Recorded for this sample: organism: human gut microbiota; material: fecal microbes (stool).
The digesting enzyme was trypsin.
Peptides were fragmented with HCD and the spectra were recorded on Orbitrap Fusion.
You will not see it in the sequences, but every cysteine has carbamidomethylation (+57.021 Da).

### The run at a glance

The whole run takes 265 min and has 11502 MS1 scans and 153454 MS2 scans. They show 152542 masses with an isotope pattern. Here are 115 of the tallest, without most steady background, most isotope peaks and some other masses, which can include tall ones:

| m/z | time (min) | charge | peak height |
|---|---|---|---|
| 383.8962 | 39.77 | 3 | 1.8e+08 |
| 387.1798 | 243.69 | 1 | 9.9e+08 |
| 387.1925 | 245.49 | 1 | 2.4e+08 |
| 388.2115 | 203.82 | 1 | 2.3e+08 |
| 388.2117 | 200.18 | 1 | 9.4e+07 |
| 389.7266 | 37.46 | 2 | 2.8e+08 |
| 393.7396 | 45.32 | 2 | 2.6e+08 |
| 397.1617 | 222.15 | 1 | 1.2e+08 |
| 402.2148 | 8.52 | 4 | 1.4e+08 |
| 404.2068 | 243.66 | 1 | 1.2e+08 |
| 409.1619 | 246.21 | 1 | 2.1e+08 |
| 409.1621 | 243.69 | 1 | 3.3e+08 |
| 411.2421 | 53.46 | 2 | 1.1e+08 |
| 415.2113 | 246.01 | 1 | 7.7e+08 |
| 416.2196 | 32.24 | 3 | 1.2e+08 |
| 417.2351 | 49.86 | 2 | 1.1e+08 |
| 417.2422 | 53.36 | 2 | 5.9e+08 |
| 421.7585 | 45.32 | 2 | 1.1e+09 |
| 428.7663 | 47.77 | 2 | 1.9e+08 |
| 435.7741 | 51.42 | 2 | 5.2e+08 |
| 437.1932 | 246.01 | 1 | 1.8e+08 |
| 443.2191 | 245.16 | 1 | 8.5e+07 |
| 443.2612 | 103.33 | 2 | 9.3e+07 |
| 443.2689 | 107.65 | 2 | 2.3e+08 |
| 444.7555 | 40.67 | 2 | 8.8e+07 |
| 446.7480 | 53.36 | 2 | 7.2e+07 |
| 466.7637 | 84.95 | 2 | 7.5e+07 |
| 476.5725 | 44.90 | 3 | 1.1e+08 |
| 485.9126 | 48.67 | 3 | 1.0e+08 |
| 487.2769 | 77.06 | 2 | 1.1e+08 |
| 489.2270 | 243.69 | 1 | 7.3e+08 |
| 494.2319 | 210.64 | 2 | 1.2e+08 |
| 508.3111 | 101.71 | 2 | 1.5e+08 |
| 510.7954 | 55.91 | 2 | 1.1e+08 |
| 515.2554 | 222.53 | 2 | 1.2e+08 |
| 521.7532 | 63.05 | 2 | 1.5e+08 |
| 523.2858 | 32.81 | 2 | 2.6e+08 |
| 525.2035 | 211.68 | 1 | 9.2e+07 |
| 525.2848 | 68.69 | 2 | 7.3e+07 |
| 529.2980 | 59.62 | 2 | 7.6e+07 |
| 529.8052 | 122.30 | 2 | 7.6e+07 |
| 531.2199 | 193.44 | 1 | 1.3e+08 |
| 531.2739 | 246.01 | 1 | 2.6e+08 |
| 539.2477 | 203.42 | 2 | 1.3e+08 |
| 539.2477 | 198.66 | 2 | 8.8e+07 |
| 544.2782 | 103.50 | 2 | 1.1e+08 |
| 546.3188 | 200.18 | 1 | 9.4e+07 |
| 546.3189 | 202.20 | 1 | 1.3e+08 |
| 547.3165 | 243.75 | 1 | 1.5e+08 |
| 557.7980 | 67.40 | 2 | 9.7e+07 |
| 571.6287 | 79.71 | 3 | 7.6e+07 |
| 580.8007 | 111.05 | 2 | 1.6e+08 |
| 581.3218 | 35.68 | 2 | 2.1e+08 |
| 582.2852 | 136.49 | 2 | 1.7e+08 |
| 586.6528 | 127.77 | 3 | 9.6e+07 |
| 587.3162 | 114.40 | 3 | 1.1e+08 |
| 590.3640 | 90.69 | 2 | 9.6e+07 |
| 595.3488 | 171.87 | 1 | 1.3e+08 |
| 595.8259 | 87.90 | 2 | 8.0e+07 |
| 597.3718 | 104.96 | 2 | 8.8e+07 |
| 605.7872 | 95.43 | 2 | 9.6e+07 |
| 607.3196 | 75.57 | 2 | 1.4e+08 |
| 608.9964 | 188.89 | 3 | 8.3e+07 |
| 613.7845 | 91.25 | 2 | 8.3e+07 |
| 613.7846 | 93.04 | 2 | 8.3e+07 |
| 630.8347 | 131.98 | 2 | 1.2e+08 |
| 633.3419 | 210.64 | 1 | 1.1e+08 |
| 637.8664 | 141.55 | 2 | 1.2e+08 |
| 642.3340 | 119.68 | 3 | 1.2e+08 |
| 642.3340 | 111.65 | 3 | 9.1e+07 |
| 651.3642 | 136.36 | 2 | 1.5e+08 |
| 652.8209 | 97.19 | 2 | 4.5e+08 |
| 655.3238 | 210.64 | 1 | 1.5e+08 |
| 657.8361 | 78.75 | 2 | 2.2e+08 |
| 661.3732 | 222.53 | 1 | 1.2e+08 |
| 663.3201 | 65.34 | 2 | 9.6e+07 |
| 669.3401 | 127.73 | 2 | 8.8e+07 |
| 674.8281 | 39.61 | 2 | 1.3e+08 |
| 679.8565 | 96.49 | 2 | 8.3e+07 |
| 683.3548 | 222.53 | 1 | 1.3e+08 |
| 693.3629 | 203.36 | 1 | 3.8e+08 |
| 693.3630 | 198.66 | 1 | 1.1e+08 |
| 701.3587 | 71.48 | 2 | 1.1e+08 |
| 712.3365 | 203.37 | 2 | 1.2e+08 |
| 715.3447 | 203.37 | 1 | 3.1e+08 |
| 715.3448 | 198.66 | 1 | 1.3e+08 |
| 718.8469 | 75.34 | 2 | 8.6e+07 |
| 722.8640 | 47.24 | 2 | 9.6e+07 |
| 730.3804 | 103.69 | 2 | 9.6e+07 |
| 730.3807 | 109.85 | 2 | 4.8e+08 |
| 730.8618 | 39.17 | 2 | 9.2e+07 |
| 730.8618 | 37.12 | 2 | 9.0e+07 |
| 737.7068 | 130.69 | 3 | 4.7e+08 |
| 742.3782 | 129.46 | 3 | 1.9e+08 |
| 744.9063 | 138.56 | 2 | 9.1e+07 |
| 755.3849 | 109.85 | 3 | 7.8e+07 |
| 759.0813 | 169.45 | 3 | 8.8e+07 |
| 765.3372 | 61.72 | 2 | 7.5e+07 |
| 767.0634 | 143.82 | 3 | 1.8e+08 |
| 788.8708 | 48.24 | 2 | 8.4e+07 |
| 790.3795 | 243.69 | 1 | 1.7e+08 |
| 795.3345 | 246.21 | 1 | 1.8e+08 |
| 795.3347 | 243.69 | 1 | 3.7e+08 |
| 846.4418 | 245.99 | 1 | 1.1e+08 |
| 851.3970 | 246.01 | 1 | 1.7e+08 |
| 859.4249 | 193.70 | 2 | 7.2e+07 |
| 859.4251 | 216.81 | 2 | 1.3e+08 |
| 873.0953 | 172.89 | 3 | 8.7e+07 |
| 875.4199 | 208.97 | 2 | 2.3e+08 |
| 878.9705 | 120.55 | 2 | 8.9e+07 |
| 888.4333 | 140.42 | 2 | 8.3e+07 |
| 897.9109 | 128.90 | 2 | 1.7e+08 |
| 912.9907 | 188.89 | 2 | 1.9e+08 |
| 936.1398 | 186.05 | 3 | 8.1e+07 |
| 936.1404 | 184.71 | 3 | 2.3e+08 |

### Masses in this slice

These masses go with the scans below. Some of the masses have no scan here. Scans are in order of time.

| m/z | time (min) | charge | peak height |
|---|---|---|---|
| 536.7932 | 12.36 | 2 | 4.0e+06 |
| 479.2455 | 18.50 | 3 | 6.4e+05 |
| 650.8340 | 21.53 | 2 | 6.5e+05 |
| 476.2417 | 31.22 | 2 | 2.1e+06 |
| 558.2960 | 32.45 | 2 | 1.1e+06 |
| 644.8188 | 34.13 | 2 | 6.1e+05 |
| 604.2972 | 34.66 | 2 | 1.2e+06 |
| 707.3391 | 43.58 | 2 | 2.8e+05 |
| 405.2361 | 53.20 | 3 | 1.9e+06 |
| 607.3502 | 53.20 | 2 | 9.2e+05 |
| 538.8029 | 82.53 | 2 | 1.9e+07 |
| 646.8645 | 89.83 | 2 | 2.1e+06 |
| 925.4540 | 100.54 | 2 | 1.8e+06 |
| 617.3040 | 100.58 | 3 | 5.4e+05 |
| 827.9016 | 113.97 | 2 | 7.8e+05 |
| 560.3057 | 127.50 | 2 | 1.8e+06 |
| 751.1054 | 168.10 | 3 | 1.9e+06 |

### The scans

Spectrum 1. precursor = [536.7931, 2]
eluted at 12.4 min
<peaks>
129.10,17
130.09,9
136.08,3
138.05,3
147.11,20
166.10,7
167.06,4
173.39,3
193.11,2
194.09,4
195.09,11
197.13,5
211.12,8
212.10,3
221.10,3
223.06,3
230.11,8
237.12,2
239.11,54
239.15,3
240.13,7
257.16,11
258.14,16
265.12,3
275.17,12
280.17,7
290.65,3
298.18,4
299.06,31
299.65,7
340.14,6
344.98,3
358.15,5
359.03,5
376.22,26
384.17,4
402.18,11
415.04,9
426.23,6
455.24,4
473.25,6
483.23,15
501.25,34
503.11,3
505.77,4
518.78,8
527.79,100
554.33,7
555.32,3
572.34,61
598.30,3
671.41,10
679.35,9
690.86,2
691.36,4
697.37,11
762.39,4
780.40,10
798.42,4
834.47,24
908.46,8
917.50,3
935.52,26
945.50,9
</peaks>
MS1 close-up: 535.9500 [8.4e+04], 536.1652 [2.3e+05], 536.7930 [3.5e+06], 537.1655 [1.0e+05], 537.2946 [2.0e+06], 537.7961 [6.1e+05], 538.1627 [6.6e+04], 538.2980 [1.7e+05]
Best candidate: HTYVPVTQK, almost certain
What each peak is: {"y1-H2O+": 129.10, "y1-NH3+": 130.09, "Y immonium": 136.08, "y1+": 147.11, "internal VP": 197.13, "a2+": 211.12, "internal TQ-H2O": 212.10, "b2-H2O+": 221.10, "internal TQ": 230.11, "internal TY-CO": 237.12, "b2+": 239.11, "y2-H2O+": 257.16, "y2-NH3+": 258.14, "internal TY": 265.12, "y2+": 275.17, "internal PVT-H2O": 280.17, "b5-H2O++": 290.65, "internal PVT": 298.18, "b5++": 299.65, "y3+": 376.22, "b3-H2O+": 384.17, "b3+": 402.18, "internal PVTQ": 426.23, "a4+": 473.25, "b4-H2O+": 483.23, "b4+": 501.25, "precursor-H2O++": 527.79, "y5-H2O+": 554.33, "y5-NH3+": 555.32, "y5+": 572.34, "b5+": 598.30, "y6+": 671.41, "b6-H2O+": 679.35, "b6+": 697.37, "b7-H2O+": 780.40, "b7+": 798.42, "y7+": 834.47, "b8-H2O+": 908.46, "y8-H2O+": 917.50, "y8+": 935.52}

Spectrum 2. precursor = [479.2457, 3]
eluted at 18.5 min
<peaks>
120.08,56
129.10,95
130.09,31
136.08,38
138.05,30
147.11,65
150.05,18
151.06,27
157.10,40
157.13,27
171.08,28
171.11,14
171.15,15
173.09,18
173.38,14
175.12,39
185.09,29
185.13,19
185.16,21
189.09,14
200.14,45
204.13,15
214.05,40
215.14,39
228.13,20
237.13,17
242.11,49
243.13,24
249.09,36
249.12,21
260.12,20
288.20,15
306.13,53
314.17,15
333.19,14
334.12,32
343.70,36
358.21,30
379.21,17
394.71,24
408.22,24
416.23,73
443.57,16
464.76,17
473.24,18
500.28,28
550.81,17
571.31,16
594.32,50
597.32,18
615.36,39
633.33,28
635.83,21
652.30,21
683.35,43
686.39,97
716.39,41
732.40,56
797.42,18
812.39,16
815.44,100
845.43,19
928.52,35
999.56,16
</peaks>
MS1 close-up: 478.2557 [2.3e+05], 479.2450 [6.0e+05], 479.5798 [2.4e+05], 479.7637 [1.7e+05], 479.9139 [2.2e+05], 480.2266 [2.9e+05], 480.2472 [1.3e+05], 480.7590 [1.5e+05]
Best candidate: TM(+15.99)STALEATRPGGK, almost certain
What each peak is: {"y1-H2O+": 129.10, "y1-NH3+": 130.09, "y1+": 147.11, "b2-CH4SO+": 185.09, "y2+": 204.13, "internal STA-H2O": 242.11, "b2+": 249.09, "internal STA": 260.12, "internal ALE": 314.17, "y7++": 343.70, "y4+": 358.21, "y8++": 408.22, "y9++": 464.76, "precursor-H2O+++": 473.24, "y10++": 500.28, "y11++": 550.81, "y12++": 594.32, "y6+": 615.36, "y7+": 686.39, "y8-H2O+": 797.42, "y8+": 815.44, "y9+": 928.52, "y10+": 999.56}

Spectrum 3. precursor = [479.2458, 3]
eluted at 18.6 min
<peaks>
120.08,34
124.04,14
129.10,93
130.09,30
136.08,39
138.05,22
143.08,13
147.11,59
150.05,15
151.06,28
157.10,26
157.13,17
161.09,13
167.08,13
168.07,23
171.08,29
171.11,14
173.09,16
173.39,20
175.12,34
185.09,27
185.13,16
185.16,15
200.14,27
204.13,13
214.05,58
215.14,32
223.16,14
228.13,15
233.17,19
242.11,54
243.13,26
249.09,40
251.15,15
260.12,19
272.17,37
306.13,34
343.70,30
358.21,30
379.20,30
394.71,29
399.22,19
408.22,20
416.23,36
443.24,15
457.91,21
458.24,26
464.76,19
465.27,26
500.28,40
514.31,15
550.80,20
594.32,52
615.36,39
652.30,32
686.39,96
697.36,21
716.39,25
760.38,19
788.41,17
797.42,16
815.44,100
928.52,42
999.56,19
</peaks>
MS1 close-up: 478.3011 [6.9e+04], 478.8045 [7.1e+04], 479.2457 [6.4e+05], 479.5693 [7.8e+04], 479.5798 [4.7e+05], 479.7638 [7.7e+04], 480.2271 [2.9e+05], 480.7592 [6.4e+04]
The same precursor as scan 2 and at about the same time. Shared peaks include scan 2's y8+, y8++, y9+, y9++, y10+, y10++, y11++ and y12++.
Best candidate: TM(+15.99)STALEATRPGGK, almost certain
What each peak is: {"y1-H2O+": 129.10, "y1-NH3+": 130.09, "y1+": 147.11, "b2-CH4SO+": 185.09, "y2+": 204.13, "internal STA-H2O": 242.11, "b2+": 249.09, "internal STA": 260.12, "y7++": 343.70, "y4+": 358.21, "y8-H2O++": 399.22, "y8++": 408.22, "precursor-CH4SO+++": 457.91, "precursor-CH4SO+++ iso1": 458.24, "y9++": 464.76, "y10++": 500.28, "y5+": 514.31, "y11++": 550.80, "y12++": 594.32, "y6+": 615.36, "y7+": 686.39, "y8-H2O+": 797.42, "y8+": 815.44, "y9+": 928.52, "y10+": 999.56}

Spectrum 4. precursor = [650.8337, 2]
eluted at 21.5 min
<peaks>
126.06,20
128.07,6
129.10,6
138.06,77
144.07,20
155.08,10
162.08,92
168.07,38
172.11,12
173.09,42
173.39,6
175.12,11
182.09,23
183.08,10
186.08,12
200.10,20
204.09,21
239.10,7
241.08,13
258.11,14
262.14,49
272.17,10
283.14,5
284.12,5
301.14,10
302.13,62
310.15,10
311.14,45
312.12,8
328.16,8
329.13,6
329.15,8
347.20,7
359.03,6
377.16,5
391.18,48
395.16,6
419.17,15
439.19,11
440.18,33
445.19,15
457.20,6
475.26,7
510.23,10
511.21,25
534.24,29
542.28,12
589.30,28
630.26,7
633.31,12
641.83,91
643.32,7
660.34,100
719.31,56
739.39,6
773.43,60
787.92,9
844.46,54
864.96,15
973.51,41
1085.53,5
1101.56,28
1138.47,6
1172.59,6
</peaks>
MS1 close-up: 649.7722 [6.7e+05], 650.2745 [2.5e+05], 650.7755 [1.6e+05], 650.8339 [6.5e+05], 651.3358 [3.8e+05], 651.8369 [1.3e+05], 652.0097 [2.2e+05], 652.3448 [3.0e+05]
Best candidate: QAQEAIANQATR, almost certain
What each peak is: {"internal AT-H2O": 155.08, "a2+": 172.11, "internal AT": 173.09, "y1+": 175.12, "b2-H2O+": 182.09, "b2-NH3+": 183.08, "b2+": 200.10, "internal QE": 258.11, "b3-H2O+": 310.15, "b3-NH3+": 311.14, "b3+": 328.16, "internal AQE": 329.15, "y3+": 347.20, "b4-H2O+": 439.19, "b4-NH3+": 440.18, "b4+": 457.20, "y4+": 475.26, "b5-H2O+": 510.23, "b5-NH3+": 511.21, "y10-H2O++": 542.28, "y5+": 589.30, "precursor-H2O++": 641.83, "y6-NH3+": 643.32, "y6+": 660.34, "y7+": 773.43, "y8+": 844.46, "y9+": 973.51, "y10+": 1101.56, "y11+": 1172.59}

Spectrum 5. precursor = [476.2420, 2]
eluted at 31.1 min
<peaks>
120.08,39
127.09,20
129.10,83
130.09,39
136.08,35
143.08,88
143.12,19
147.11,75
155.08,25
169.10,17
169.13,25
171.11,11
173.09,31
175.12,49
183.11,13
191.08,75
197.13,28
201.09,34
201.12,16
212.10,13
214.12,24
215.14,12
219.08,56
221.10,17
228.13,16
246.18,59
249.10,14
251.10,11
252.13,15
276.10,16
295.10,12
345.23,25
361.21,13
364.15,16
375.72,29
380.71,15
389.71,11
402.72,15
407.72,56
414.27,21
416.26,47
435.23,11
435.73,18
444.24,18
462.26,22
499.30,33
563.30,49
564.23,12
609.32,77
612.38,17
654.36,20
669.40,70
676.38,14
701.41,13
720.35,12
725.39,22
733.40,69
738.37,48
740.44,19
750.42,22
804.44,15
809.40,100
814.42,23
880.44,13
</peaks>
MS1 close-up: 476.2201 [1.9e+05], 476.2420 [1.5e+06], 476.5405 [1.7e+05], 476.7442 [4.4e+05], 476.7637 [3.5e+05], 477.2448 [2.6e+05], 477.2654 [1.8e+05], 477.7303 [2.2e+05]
Best candidate: M(+15.99)AGIM(+15.99)AGLR, almost certain
What each peak is: {"b2-CH4SO+": 155.08, "y1+": 175.12, "a2+": 191.08, "b3-CH4SO+": 212.10, "b2+": 219.08, "b3+": 276.10, "y3+": 345.23, "y8++": 402.72, "y4+": 416.26, "precursor-CH4SO++": 444.24, "y5-CH4SO+": 499.30, "y5+": 563.30, "y6-CH4SO+": 612.38, "y7-CH4SO+": 669.40, "y6+": 676.38, "y7+": 733.40, "y8-CH4SO+": 740.44, "y8+": 804.44}

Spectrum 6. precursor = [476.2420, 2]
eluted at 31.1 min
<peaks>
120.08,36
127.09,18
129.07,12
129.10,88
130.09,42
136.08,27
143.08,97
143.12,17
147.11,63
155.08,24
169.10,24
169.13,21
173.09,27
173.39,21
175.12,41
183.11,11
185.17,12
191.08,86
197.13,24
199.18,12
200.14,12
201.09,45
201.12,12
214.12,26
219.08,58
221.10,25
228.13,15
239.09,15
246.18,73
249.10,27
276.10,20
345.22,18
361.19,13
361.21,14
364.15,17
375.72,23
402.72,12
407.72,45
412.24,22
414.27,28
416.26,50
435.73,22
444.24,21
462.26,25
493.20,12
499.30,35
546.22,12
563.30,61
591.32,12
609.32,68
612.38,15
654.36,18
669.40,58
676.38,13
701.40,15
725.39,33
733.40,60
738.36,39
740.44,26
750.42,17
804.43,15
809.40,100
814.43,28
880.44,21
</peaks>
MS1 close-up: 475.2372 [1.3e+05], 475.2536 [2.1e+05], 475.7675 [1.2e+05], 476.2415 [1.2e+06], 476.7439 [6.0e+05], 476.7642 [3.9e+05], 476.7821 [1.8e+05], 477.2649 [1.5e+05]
The same precursor as scan 5 and at about the same time. The peaks in common include scan 5's y1+, y3+, y4+, y5+, y6+, y7+, y8+ and y8++.
Best candidate: M(+15.99)AGIM(+15.99)AGLR, almost certain
What each peak is: {"b2-CH4SO+": 155.08, "y1+": 175.12, "a2+": 191.08, "b2+": 219.08, "b3+": 276.10, "y3+": 345.22, "y8++": 402.72, "y4+": 416.26, "precursor-CH4SO++": 444.24, "y5-CH4SO+": 499.30, "y5+": 563.30, "y6-CH4SO+": 612.38, "y7-CH4SO+": 669.40, "y6+": 676.38, "y7+": 733.40, "y8-CH4SO+": 740.44, "y8+": 804.43}

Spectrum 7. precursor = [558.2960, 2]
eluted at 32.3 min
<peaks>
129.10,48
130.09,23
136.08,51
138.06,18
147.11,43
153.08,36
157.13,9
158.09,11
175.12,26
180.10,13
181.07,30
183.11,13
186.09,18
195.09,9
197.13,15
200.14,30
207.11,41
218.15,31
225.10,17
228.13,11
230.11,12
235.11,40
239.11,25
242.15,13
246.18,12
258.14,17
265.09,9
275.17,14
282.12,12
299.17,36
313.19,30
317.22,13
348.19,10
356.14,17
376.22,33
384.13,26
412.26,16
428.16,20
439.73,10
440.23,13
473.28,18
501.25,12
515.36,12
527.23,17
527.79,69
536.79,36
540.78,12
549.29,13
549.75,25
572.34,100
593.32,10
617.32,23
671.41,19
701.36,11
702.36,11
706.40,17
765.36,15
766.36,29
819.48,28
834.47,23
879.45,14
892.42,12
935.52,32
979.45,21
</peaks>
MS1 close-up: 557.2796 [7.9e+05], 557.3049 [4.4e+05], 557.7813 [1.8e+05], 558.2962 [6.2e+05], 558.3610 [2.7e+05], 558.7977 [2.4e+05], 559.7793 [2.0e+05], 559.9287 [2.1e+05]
Compared with scan 1, this peptide measures about 43.01 Da heavier. Recurring here: scan 1's y1+, y2+, y3+, y5+, y6+, y7+ and y8+. Moved by the same mass: that scan's b2+ to 282.12.
Best candidate: (+43.01)-HTYVPVTQK, highly likely
What each peak is: {"y1-H2O+": 129.10, "y1-NH3+": 130.09, "Y immonium": 136.08, "y1+": 147.11, "a1+": 153.08, "b1+": 181.07, "y2-NH3+": 258.14, "y2+": 275.17, "b2+": 282.12, "y3+": 376.22, "precursor-H2O++": 549.29, "y5+": 572.34, "y6+": 671.41, "y7+": 834.47, "y8+": 935.52}

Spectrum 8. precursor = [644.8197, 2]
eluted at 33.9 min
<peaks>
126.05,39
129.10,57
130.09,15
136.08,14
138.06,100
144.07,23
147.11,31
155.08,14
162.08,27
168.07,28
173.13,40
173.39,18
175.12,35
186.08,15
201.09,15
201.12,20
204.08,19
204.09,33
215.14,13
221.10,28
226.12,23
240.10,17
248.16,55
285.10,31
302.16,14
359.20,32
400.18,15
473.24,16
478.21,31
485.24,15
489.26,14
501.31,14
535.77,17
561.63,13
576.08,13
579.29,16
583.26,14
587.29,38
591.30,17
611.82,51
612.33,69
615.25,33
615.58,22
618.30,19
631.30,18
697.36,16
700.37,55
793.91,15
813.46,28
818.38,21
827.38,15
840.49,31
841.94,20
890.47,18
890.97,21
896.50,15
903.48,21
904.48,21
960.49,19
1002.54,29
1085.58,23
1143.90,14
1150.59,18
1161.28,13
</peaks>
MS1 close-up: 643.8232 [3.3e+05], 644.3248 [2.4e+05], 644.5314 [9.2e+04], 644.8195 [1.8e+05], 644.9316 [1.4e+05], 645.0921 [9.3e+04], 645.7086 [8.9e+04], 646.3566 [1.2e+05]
Best candidate: AEQM(+15.99)LINNPSR, almost certain
What each peak is: {"y1+": 175.12, "b2+": 201.09, "y3+": 359.20, "y4+": 473.24, "y9-H2O++": 535.77, "y5+": 587.29, "y6+": 700.37, "y7+": 813.46, "y8+": 960.49}

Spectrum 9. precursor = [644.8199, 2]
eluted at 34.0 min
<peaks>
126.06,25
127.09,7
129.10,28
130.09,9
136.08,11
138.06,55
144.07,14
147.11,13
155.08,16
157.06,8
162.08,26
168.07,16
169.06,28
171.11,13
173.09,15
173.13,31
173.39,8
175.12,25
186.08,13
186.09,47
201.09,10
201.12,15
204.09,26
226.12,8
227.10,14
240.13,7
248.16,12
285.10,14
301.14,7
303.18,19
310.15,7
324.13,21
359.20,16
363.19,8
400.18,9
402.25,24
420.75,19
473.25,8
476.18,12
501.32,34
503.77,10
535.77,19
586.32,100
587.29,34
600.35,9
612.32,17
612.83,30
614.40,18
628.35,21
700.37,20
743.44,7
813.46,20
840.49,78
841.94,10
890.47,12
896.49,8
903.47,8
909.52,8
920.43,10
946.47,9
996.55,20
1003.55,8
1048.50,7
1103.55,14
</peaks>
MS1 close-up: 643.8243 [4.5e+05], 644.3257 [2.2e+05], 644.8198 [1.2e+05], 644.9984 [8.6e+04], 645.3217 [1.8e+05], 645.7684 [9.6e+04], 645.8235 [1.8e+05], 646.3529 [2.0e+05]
The same precursor as scan 8 and at about the same time. Shared peaks include scan 8's b2+, y1+, y3+, y4+, y5+, y6+ and y7+.
Best candidate: AEQM(+15.99)LINNPSR, highly likely
What each peak is: {"a2+": 173.09, "y1+": 175.12, "b2+": 201.09, "y3+": 359.20, "y4+": 473.25, "b4+": 476.18, "y9-H2O++": 535.77, "y5+": 587.29, "y6+": 700.37, "y7+": 813.46, "y8-CH4SO+": 896.49}

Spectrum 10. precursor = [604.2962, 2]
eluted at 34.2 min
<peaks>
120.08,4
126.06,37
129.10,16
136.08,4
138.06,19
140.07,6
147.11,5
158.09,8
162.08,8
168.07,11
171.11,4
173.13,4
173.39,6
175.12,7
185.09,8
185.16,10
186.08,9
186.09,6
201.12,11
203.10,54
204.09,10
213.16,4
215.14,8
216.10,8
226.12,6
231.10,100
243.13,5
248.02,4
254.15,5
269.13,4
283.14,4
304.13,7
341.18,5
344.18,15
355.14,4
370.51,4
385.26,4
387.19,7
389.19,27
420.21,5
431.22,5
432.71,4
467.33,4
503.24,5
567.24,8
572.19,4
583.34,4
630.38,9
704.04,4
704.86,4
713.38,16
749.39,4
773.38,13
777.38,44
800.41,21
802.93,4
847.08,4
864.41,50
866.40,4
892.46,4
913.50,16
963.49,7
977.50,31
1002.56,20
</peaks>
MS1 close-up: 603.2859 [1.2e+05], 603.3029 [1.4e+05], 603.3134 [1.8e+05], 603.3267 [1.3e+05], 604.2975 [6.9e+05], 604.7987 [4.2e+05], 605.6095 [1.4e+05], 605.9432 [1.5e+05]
Best candidate: TEISPIM(+15.99)GSEK, almost certain
What each peak is: {"y1-H2O+": 129.10, "y1+": 147.11, "internal IS-CO": 173.13, "internal SP": 185.09, "internal IS": 201.12, "a2+": 203.10, "internal EI-CO": 215.14, "b2+": 231.10, "internal EI": 243.13, "b3+": 344.18, "y7++": 389.19, "y4+": 420.21, "b4+": 431.22, "y8++": 432.71, "y5-CH4SO+": 503.24, "y5+": 567.24, "y7-CH4SO+": 713.38, "y7+": 777.38, "y8-CH4SO+": 800.41, "y8+": 864.41, "y9-CH4SO+": 913.50, "y9+": 977.50}

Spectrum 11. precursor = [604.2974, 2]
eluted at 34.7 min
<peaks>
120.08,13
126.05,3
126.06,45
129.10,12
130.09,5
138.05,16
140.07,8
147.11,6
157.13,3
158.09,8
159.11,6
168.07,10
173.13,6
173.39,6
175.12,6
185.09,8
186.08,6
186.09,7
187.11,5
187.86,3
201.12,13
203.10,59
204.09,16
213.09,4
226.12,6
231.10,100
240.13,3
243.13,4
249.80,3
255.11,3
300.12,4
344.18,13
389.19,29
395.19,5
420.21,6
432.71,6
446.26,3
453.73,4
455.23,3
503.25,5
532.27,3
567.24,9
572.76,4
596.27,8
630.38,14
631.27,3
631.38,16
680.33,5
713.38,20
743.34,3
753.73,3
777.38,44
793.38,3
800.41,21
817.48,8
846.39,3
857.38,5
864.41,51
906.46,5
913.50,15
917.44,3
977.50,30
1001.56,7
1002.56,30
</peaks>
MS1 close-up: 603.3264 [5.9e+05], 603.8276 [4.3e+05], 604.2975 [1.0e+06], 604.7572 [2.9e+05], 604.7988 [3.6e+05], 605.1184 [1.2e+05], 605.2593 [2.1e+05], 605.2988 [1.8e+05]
Same precursor as scan 10 and at about the same time. Recurring here: that scan's y1+, y4+, y5+, y7+, y7++, y8+, y8++ and y9+.
Best candidate: TEISPIM(+15.99)GSEK, almost certain
What each peak is: {"y1-H2O+": 129.10, "y1-NH3+": 130.09, "y1+": 147.11, "internal IS-CO": 173.13, "internal SP": 185.09, "internal IS": 201.12, "a2+": 203.10, "b2-H2O+": 213.09, "b2+": 231.10, "internal EI": 243.13, "b3+": 344.18, "y7++": 389.19, "y4+": 420.21, "y8++": 432.71, "y5-CH4SO+": 503.25, "y5+": 567.24, "internal PIM(+15.99)GSE": 631.27, "y6+": 680.33, "y7-CH4SO+": 713.38, "y7+": 777.38, "y8-CH4SO+": 800.41, "y8+": 864.41, "y9-CH4SO+": 913.50, "y9+": 977.50}

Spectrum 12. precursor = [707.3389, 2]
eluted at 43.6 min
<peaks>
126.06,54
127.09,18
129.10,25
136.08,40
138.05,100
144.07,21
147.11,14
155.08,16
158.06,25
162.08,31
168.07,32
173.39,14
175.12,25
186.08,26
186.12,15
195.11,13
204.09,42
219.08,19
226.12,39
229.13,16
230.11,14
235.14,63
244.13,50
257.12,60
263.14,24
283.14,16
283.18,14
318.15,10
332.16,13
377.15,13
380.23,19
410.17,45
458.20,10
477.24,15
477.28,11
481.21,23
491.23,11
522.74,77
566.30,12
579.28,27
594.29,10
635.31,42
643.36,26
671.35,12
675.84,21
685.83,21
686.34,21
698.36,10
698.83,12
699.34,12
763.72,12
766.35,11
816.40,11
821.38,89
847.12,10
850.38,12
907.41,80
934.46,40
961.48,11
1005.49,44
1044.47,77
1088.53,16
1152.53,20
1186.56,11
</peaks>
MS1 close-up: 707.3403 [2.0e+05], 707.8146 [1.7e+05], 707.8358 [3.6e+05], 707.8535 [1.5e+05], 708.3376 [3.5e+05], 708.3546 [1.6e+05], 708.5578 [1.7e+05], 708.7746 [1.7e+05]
Best candidate: (+43.01)-NVIHGSDSVESAR, more likely than not
What each peak is: {"b1+": 158.06, "y1+": 175.12, "a2+": 229.13, "b2+": 257.12, "y10++": 522.74, "y11++": 579.28, "precursor-NH3++": 698.83, "b7+": 766.35, "y8+": 850.38, "y9+": 907.41, "y10+": 1044.47}

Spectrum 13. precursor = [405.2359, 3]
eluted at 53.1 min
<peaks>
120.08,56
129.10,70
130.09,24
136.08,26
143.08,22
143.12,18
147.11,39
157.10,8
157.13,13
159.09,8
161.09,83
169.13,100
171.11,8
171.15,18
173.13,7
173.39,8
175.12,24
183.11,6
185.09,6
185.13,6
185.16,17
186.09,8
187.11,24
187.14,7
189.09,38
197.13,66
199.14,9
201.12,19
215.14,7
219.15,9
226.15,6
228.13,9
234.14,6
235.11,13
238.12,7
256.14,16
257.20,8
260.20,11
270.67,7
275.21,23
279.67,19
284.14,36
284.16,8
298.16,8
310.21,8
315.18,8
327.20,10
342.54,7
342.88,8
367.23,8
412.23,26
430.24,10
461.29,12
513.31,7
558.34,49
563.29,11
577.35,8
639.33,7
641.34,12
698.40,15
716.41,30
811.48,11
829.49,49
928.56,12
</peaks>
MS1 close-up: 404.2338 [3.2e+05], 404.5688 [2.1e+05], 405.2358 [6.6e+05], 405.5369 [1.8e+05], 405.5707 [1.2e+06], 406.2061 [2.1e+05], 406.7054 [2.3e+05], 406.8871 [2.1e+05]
Best candidate: TSPVIGTPWKK, almost certain
What each peak is: {"y1-H2O+": 129.10, "y1-NH3+": 130.09, "y1+": 147.11, "W immonium": 159.09, "a2+": 161.09, "b2+": 189.09, "y2-H2O+": 257.20, "y2+": 275.21, "y4++": 279.67, "internal SPV": 284.16, "internal PVI": 310.21, "y9+++": 342.54, "y9+++ iso1": 342.88, "internal PVIG": 367.23, "internal PWK": 412.23, "y3+": 461.29, "y9++": 513.31, "y4+": 558.34, "y6-H2O+": 698.40, "y6+": 716.41, "y7-H2O+": 811.48, "y7+": 829.49, "y8+": 928.56}

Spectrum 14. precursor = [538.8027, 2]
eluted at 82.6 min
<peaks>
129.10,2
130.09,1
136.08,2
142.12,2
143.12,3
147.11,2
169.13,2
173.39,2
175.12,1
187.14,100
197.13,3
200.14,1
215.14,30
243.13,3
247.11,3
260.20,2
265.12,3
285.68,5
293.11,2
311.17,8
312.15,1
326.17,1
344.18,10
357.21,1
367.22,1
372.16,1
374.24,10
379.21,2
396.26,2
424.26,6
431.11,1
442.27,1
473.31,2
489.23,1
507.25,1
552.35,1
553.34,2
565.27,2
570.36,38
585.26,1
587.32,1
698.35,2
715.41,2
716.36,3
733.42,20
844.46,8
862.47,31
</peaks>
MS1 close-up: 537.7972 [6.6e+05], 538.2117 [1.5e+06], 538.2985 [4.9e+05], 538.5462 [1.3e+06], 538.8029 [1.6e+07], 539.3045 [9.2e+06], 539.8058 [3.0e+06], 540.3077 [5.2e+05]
Best candidate: TLEYPVNLK, almost certain
What each peak is: {"y1-H2O+": 129.10, "y1-NH3+": 130.09, "Y immonium": 136.08, "y1+": 147.11, "a2+": 187.14, "b2-H2O+": 197.13, "b2+": 215.14, "internal LE": 243.13, "y2+": 260.20, "internal EY-CO": 265.12, "y5++": 285.68, "internal EY": 293.11, "internal PVN": 311.17, "b3-H2O+": 326.17, "b3+": 344.18, "y3-NH3+": 357.21, "y6++": 367.22, "y3+": 374.24, "internal PVNL": 424.26, "y4+": 473.31, "b4-H2O+": 489.23, "b4+": 507.25, "y5-NH3+": 553.34, "y5+": 570.36, "y6+": 733.42, "y7-H2O+": 844.46, "y7+": 862.47}

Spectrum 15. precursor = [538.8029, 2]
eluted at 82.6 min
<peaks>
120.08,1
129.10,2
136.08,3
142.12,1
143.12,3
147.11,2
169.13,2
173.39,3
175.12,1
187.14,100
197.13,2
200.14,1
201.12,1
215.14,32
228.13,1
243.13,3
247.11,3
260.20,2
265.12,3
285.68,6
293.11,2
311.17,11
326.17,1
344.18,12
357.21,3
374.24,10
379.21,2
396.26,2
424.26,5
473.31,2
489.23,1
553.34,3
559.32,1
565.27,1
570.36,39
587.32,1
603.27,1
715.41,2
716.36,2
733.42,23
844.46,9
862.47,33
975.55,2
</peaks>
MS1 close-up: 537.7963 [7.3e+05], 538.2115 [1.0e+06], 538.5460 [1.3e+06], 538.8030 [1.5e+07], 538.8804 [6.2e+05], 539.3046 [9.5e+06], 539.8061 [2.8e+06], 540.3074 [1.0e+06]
Same precursor as scan 14 and at about the same time. Shared peaks include scan 14's y1+, y2+, y3+, y4+, y5+, y5++, y6+ and y7+.
Best candidate: TLEYPVNLK, almost certain
What each peak is: {"y1-H2O+": 129.10, "Y immonium": 136.08, "y1+": 147.11, "a2+": 187.14, "b2-H2O+": 197.13, "internal NL-CO": 200.14, "b2+": 215.14, "internal NL": 228.13, "internal LE": 243.13, "y2+": 260.20, "internal EY-CO": 265.12, "y5++": 285.68, "internal EY": 293.11, "internal PVN": 311.17, "b3-H2O+": 326.17, "b3+": 344.18, "y3-NH3+": 357.21, "y3+": 374.24, "internal PVNL": 424.26, "y4+": 473.31, "b4-H2O+": 489.23, "y5-NH3+": 553.34, "y5+": 570.36, "y6+": 733.42, "y7-H2O+": 844.46, "y7+": 862.47, "y8+": 975.55}

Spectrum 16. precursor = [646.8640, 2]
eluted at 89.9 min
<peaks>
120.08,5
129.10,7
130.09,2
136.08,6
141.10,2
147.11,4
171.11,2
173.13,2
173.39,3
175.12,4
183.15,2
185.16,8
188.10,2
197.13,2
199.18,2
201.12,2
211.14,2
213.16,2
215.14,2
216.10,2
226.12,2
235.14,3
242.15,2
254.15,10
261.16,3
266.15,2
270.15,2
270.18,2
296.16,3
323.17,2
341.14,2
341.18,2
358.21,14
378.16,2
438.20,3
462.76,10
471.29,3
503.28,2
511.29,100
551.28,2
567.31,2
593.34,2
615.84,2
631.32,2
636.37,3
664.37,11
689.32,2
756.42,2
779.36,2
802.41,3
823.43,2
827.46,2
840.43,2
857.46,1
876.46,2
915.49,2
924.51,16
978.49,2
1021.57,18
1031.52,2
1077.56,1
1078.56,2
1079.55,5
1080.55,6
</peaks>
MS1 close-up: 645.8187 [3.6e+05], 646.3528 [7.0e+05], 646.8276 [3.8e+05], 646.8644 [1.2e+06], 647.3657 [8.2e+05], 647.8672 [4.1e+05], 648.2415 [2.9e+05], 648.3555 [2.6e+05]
Best candidate: ASLPPAGDILPNK, almost certain
What each peak is: {"y1-H2O+": 129.10, "y1-NH3+": 130.09, "y1+": 147.11, "internal SL-CO": 173.13, "internal LP-CO": 183.15, "internal SL": 201.12, "internal LP": 211.14, "internal PAG": 226.12, "b3-H2O+": 254.15, "y2+": 261.16, "internal PPA": 266.15, "internal PPAG": 323.17, "internal PAGD": 341.14, "y3-NH3+": 341.18, "y3+": 358.21, "internal PPAGD": 438.20, "y9++": 462.76, "y4+": 471.29, "y10++": 511.29, "internal PPAGDI": 551.28, "internal PAGDIL": 567.31, "y7+": 756.42, "y8+": 827.46, "y9+": 924.51, "y10+": 1021.57}

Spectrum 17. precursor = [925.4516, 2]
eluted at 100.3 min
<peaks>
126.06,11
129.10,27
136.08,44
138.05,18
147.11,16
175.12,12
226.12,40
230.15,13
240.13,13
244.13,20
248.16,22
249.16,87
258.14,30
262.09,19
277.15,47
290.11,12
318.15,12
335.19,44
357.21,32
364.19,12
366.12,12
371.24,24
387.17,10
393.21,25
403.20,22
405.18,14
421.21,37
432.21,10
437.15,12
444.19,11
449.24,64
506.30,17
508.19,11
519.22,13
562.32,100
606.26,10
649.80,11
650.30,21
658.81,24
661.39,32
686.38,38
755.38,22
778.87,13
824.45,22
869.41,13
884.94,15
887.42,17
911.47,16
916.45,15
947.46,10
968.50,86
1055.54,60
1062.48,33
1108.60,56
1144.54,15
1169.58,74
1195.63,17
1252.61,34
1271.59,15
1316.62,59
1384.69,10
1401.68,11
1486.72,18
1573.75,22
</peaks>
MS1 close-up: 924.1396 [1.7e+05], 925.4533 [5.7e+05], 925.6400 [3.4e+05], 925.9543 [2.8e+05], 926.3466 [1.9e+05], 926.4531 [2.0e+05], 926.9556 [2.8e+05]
Best candidate: IYSGVM(+15.99)QSGSYVLNSTK, almost certain
What each peak is: {"y1-H2O+": 129.10, "Y immonium": 136.08, "y1+": 147.11, "internal SGV-H2O": 226.12, "y2-H2O+": 230.15, "internal SGV": 244.13, "y2+": 248.16, "a2+": 249.16, "b2+": 277.15, "y3+": 335.19, "b3+": 364.19, "a4+": 393.21, "b4-H2O+": 403.20, "b4+": 421.21, "y4-NH3+": 432.21, "y4+": 449.24, "y5+": 562.32, "y6+": 661.39, "y15-NH3++": 778.87, "y7+": 824.45, "y8+": 911.47, "precursor-H2O++": 916.45, "y9+": 968.50, "y10+": 1055.54, "b13+": 1401.68, "y14+": 1486.72, "y15+": 1573.75}

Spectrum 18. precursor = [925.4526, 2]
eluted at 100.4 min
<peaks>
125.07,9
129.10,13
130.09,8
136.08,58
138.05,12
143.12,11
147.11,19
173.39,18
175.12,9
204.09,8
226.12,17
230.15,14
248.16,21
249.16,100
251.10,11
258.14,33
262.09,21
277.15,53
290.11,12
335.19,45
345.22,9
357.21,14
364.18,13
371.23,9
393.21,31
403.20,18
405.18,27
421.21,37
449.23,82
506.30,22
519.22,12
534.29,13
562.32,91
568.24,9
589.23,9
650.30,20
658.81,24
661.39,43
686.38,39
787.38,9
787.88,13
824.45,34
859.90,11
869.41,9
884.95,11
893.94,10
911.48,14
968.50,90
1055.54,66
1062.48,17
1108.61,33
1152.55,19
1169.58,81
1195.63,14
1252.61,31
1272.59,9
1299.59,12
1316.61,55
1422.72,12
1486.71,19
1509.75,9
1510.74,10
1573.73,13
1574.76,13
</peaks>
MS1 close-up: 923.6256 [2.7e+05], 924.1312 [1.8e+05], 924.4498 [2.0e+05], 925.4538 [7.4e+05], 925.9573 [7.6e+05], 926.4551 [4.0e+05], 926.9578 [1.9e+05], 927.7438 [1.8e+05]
The same precursor as scan 17 and at about the same time. The peaks in common include that scan's y4+, y5+, y6+, y7+, y8+, y9+, y10+ and y14+.
Best candidate: IYSGVM(+15.99)QSGSYVLNSTK, almost certain
What each peak is: {"y1-H2O+": 129.10, "y1-NH3+": 130.09, "Y immonium": 136.08, "y1+": 147.11, "y2-H2O+": 230.15, "y2+": 248.16, "a2+": 249.16, "internal YS": 251.10, "b2+": 277.15, "y3+": 335.19, "b3+": 364.18, "a4+": 393.21, "b4-H2O+": 403.20, "b4+": 421.21, "y4+": 449.23, "y5+": 562.32, "y6+": 661.39, "y15++": 787.38, "y15++ iso1": 787.88, "y7+": 824.45, "y16-H2O++": 859.90, "y8+": 911.48, "y9+": 968.50, "y10+": 1055.54, "y14-CH4SO+": 1422.72, "y14+": 1486.71, "y15-CH4SO+": 1509.75}

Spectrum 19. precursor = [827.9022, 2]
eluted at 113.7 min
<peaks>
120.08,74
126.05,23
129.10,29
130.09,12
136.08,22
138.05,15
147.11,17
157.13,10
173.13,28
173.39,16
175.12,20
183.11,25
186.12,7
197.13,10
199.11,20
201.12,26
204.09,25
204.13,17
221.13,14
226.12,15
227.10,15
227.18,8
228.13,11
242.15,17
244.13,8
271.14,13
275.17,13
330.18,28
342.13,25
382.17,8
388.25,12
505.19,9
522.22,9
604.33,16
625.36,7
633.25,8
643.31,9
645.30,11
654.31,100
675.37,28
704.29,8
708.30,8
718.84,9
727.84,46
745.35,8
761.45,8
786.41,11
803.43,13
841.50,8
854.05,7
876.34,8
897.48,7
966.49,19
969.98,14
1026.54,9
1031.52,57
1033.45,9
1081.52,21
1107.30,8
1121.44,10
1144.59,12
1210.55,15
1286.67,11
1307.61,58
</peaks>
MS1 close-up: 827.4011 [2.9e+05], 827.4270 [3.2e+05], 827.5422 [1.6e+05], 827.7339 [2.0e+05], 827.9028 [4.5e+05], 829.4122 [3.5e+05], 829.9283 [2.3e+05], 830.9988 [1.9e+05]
Best candidate: VTFPEDYQATDLAGK, almost certain
What each peak is: {"F immonium": 120.08, "y1-H2O+": 129.10, "y1-NH3+": 130.09, "Y immonium": 136.08, "y1+": 147.11, "a2+": 173.13, "b2-H2O+": 183.11, "y2-H2O+": 186.12, "internal PE-CO": 199.11, "b2+": 201.12, "y2+": 204.13, "internal PE": 227.10, "internal LAG": 242.15, "y3+": 275.17, "b3-H2O+": 330.18, "internal PED": 342.13, "y4+": 388.25, "internal PEDY": 505.19, "y6+": 604.33, "internal PEDYQ": 633.25, "y12-H2O++": 645.30, "y12++": 654.31, "y7+": 675.37, "internal PEDYQA": 704.29, "y13-H2O++": 718.84, "y13++": 727.84, "y8-NH3+": 786.41, "y8+": 803.43, "y9+": 966.49, "b9-H2O+": 1033.45, "y10+": 1081.52, "y11+": 1210.55, "y12+": 1307.61}

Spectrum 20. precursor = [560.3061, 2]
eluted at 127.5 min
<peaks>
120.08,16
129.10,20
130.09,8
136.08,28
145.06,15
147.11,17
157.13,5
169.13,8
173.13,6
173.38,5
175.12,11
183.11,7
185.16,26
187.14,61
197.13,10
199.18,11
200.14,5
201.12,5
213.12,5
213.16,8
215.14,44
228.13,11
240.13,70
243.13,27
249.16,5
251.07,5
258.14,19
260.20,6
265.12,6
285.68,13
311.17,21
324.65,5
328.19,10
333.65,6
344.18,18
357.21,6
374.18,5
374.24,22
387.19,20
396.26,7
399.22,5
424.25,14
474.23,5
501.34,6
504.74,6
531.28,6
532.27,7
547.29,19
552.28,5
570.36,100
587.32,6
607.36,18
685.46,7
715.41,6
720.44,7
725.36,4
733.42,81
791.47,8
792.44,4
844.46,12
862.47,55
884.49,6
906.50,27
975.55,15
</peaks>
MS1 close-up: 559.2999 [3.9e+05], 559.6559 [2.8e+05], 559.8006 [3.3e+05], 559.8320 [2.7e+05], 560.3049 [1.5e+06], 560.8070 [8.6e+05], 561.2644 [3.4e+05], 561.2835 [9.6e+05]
Compared with scan 15, the neutral mass is about 43.01 Da heavier. Shared peaks include scan 15's y1+, y2+, y3+, y5+, y5++, y6+, y7+ and y8+. Moved by the same mass: that scan's b2+ to 258.14, b3+ to 387.19.
Best candidate: (+43.01)-TLEYPVNLK, highly likely
What each peak is: {"y1-H2O+": 129.10, "y1-NH3+": 130.09, "Y immonium": 136.08, "b1+": 145.06, "y1+": 147.11, "internal PV-CO": 169.13, "internal PV": 197.13, "internal NL-CO": 200.14, "internal LE-CO": 215.14, "internal NL": 228.13, "b2-H2O+": 240.13, "internal LE": 243.13, "b2+": 258.14, "y2+": 260.20, "y5++": 285.68, "internal PVN": 311.17, "y3-NH3+": 357.21, "y3+": 374.24, "b3+": 387.19, "internal PVNL": 424.25, "internal YPVN": 474.23, "y5+": 570.36, "y6+": 733.42, "y7-H2O+": 844.46, "y7+": 862.47, "y8+": 975.55}

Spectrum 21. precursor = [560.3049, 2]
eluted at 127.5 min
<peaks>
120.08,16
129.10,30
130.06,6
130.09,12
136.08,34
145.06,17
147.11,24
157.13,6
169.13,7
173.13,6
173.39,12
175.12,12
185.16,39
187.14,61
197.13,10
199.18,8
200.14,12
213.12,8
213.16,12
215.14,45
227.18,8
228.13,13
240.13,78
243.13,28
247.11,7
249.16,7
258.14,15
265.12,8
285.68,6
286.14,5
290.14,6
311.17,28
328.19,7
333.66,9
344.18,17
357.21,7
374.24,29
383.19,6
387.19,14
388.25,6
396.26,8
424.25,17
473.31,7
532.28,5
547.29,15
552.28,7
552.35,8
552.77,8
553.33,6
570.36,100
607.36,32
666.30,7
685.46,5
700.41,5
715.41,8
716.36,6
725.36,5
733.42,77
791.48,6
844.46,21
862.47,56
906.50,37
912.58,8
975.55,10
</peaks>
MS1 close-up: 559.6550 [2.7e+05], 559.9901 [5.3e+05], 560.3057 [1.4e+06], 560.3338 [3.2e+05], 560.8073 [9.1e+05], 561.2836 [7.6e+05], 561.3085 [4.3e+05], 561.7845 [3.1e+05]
Same precursor as scan 20 and at about the same time. Shared peaks include that scan's b3+, y1+, y3+, y5+, y5++, y6+, y7+ and y8+.
Best candidate: (+43.01)-TLEYPVNLK, highly likely
What each peak is: {"y1-H2O+": 129.10, "y1-NH3+": 130.09, "Y immonium": 136.08, "b1+": 145.06, "y1+": 147.11, "internal PV-CO": 169.13, "internal PV": 197.13, "internal NL-CO": 200.14, "internal LE-CO": 215.14, "internal NL": 228.13, "b2-H2O+": 240.13, "internal LE": 243.13, "b2+": 258.14, "y5++": 285.68, "internal PVN": 311.17, "y3-NH3+": 357.21, "y3+": 374.24, "b3+": 387.19, "internal PVNL": 424.25, "y4+": 473.31, "y5-NH3+": 553.33, "y5+": 570.36, "y6+": 733.42, "y7-H2O+": 844.46, "y7+": 862.47, "y8+": 975.55}

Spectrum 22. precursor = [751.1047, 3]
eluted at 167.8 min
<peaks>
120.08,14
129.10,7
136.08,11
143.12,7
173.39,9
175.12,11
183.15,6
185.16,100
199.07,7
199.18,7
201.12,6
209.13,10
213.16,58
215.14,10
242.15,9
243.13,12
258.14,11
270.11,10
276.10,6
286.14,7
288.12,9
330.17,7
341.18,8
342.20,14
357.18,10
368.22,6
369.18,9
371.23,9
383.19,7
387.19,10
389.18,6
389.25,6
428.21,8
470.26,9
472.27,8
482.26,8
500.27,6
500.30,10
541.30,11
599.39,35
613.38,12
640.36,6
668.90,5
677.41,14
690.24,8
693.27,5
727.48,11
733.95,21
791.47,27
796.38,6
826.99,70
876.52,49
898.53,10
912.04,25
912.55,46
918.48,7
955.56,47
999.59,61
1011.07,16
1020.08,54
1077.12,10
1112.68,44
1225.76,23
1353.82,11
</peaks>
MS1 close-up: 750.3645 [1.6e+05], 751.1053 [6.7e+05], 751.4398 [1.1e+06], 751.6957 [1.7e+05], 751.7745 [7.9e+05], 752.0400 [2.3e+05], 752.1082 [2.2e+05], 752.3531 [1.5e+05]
Best candidate: no reliable match

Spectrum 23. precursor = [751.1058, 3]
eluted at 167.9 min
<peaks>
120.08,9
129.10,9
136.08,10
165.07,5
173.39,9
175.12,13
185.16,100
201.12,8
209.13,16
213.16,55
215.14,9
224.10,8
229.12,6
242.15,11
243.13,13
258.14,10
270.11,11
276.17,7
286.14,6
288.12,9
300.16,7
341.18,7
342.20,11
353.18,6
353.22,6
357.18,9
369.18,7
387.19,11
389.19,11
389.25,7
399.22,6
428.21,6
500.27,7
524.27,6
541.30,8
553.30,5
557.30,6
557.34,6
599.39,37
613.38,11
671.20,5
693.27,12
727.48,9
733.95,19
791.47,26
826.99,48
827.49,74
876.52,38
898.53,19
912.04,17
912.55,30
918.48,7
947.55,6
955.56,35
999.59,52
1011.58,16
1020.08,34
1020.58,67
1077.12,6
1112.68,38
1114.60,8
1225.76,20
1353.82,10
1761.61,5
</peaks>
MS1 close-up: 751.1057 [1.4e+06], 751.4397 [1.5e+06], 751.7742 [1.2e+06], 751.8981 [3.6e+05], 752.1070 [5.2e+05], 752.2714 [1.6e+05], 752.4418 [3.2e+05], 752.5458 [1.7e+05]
Best candidate: no peptide assigned

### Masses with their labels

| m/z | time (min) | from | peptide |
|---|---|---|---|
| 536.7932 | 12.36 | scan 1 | HTYVPVTQK |
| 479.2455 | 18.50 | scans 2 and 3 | TM(+15.99)STALEATRPGGK |
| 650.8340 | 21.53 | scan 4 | QAQEAIANQATR |
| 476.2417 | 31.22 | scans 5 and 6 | M(+15.99)AGIM(+15.99)AGLR |
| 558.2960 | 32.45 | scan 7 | (+43.01)-HTYVPVTQK |
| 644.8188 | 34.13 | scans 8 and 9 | AEQM(+15.99)LINNPSR |
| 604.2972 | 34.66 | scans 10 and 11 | TEISPIM(+15.99)GSEK |
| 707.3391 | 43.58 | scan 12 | (+43.01)-NVIHGSDSVESAR (uncertain) |
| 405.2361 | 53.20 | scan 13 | TSPVIGTPWKK |
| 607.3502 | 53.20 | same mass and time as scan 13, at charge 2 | TSPVIGTPWKK |
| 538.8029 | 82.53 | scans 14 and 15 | TLEYPVNLK |
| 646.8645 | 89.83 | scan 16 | ASLPPAGDILPNK |
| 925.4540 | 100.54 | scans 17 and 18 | IYSGVM(+15.99)QSGSYVLNSTK |
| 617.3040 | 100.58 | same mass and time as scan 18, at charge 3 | IYSGVM(+15.99)QSGSYVLNSTK |
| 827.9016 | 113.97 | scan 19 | VTFPEDYQATDLAGK |
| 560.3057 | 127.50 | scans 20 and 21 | (+43.01)-TLEYPVNLK |
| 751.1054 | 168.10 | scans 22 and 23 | unknown |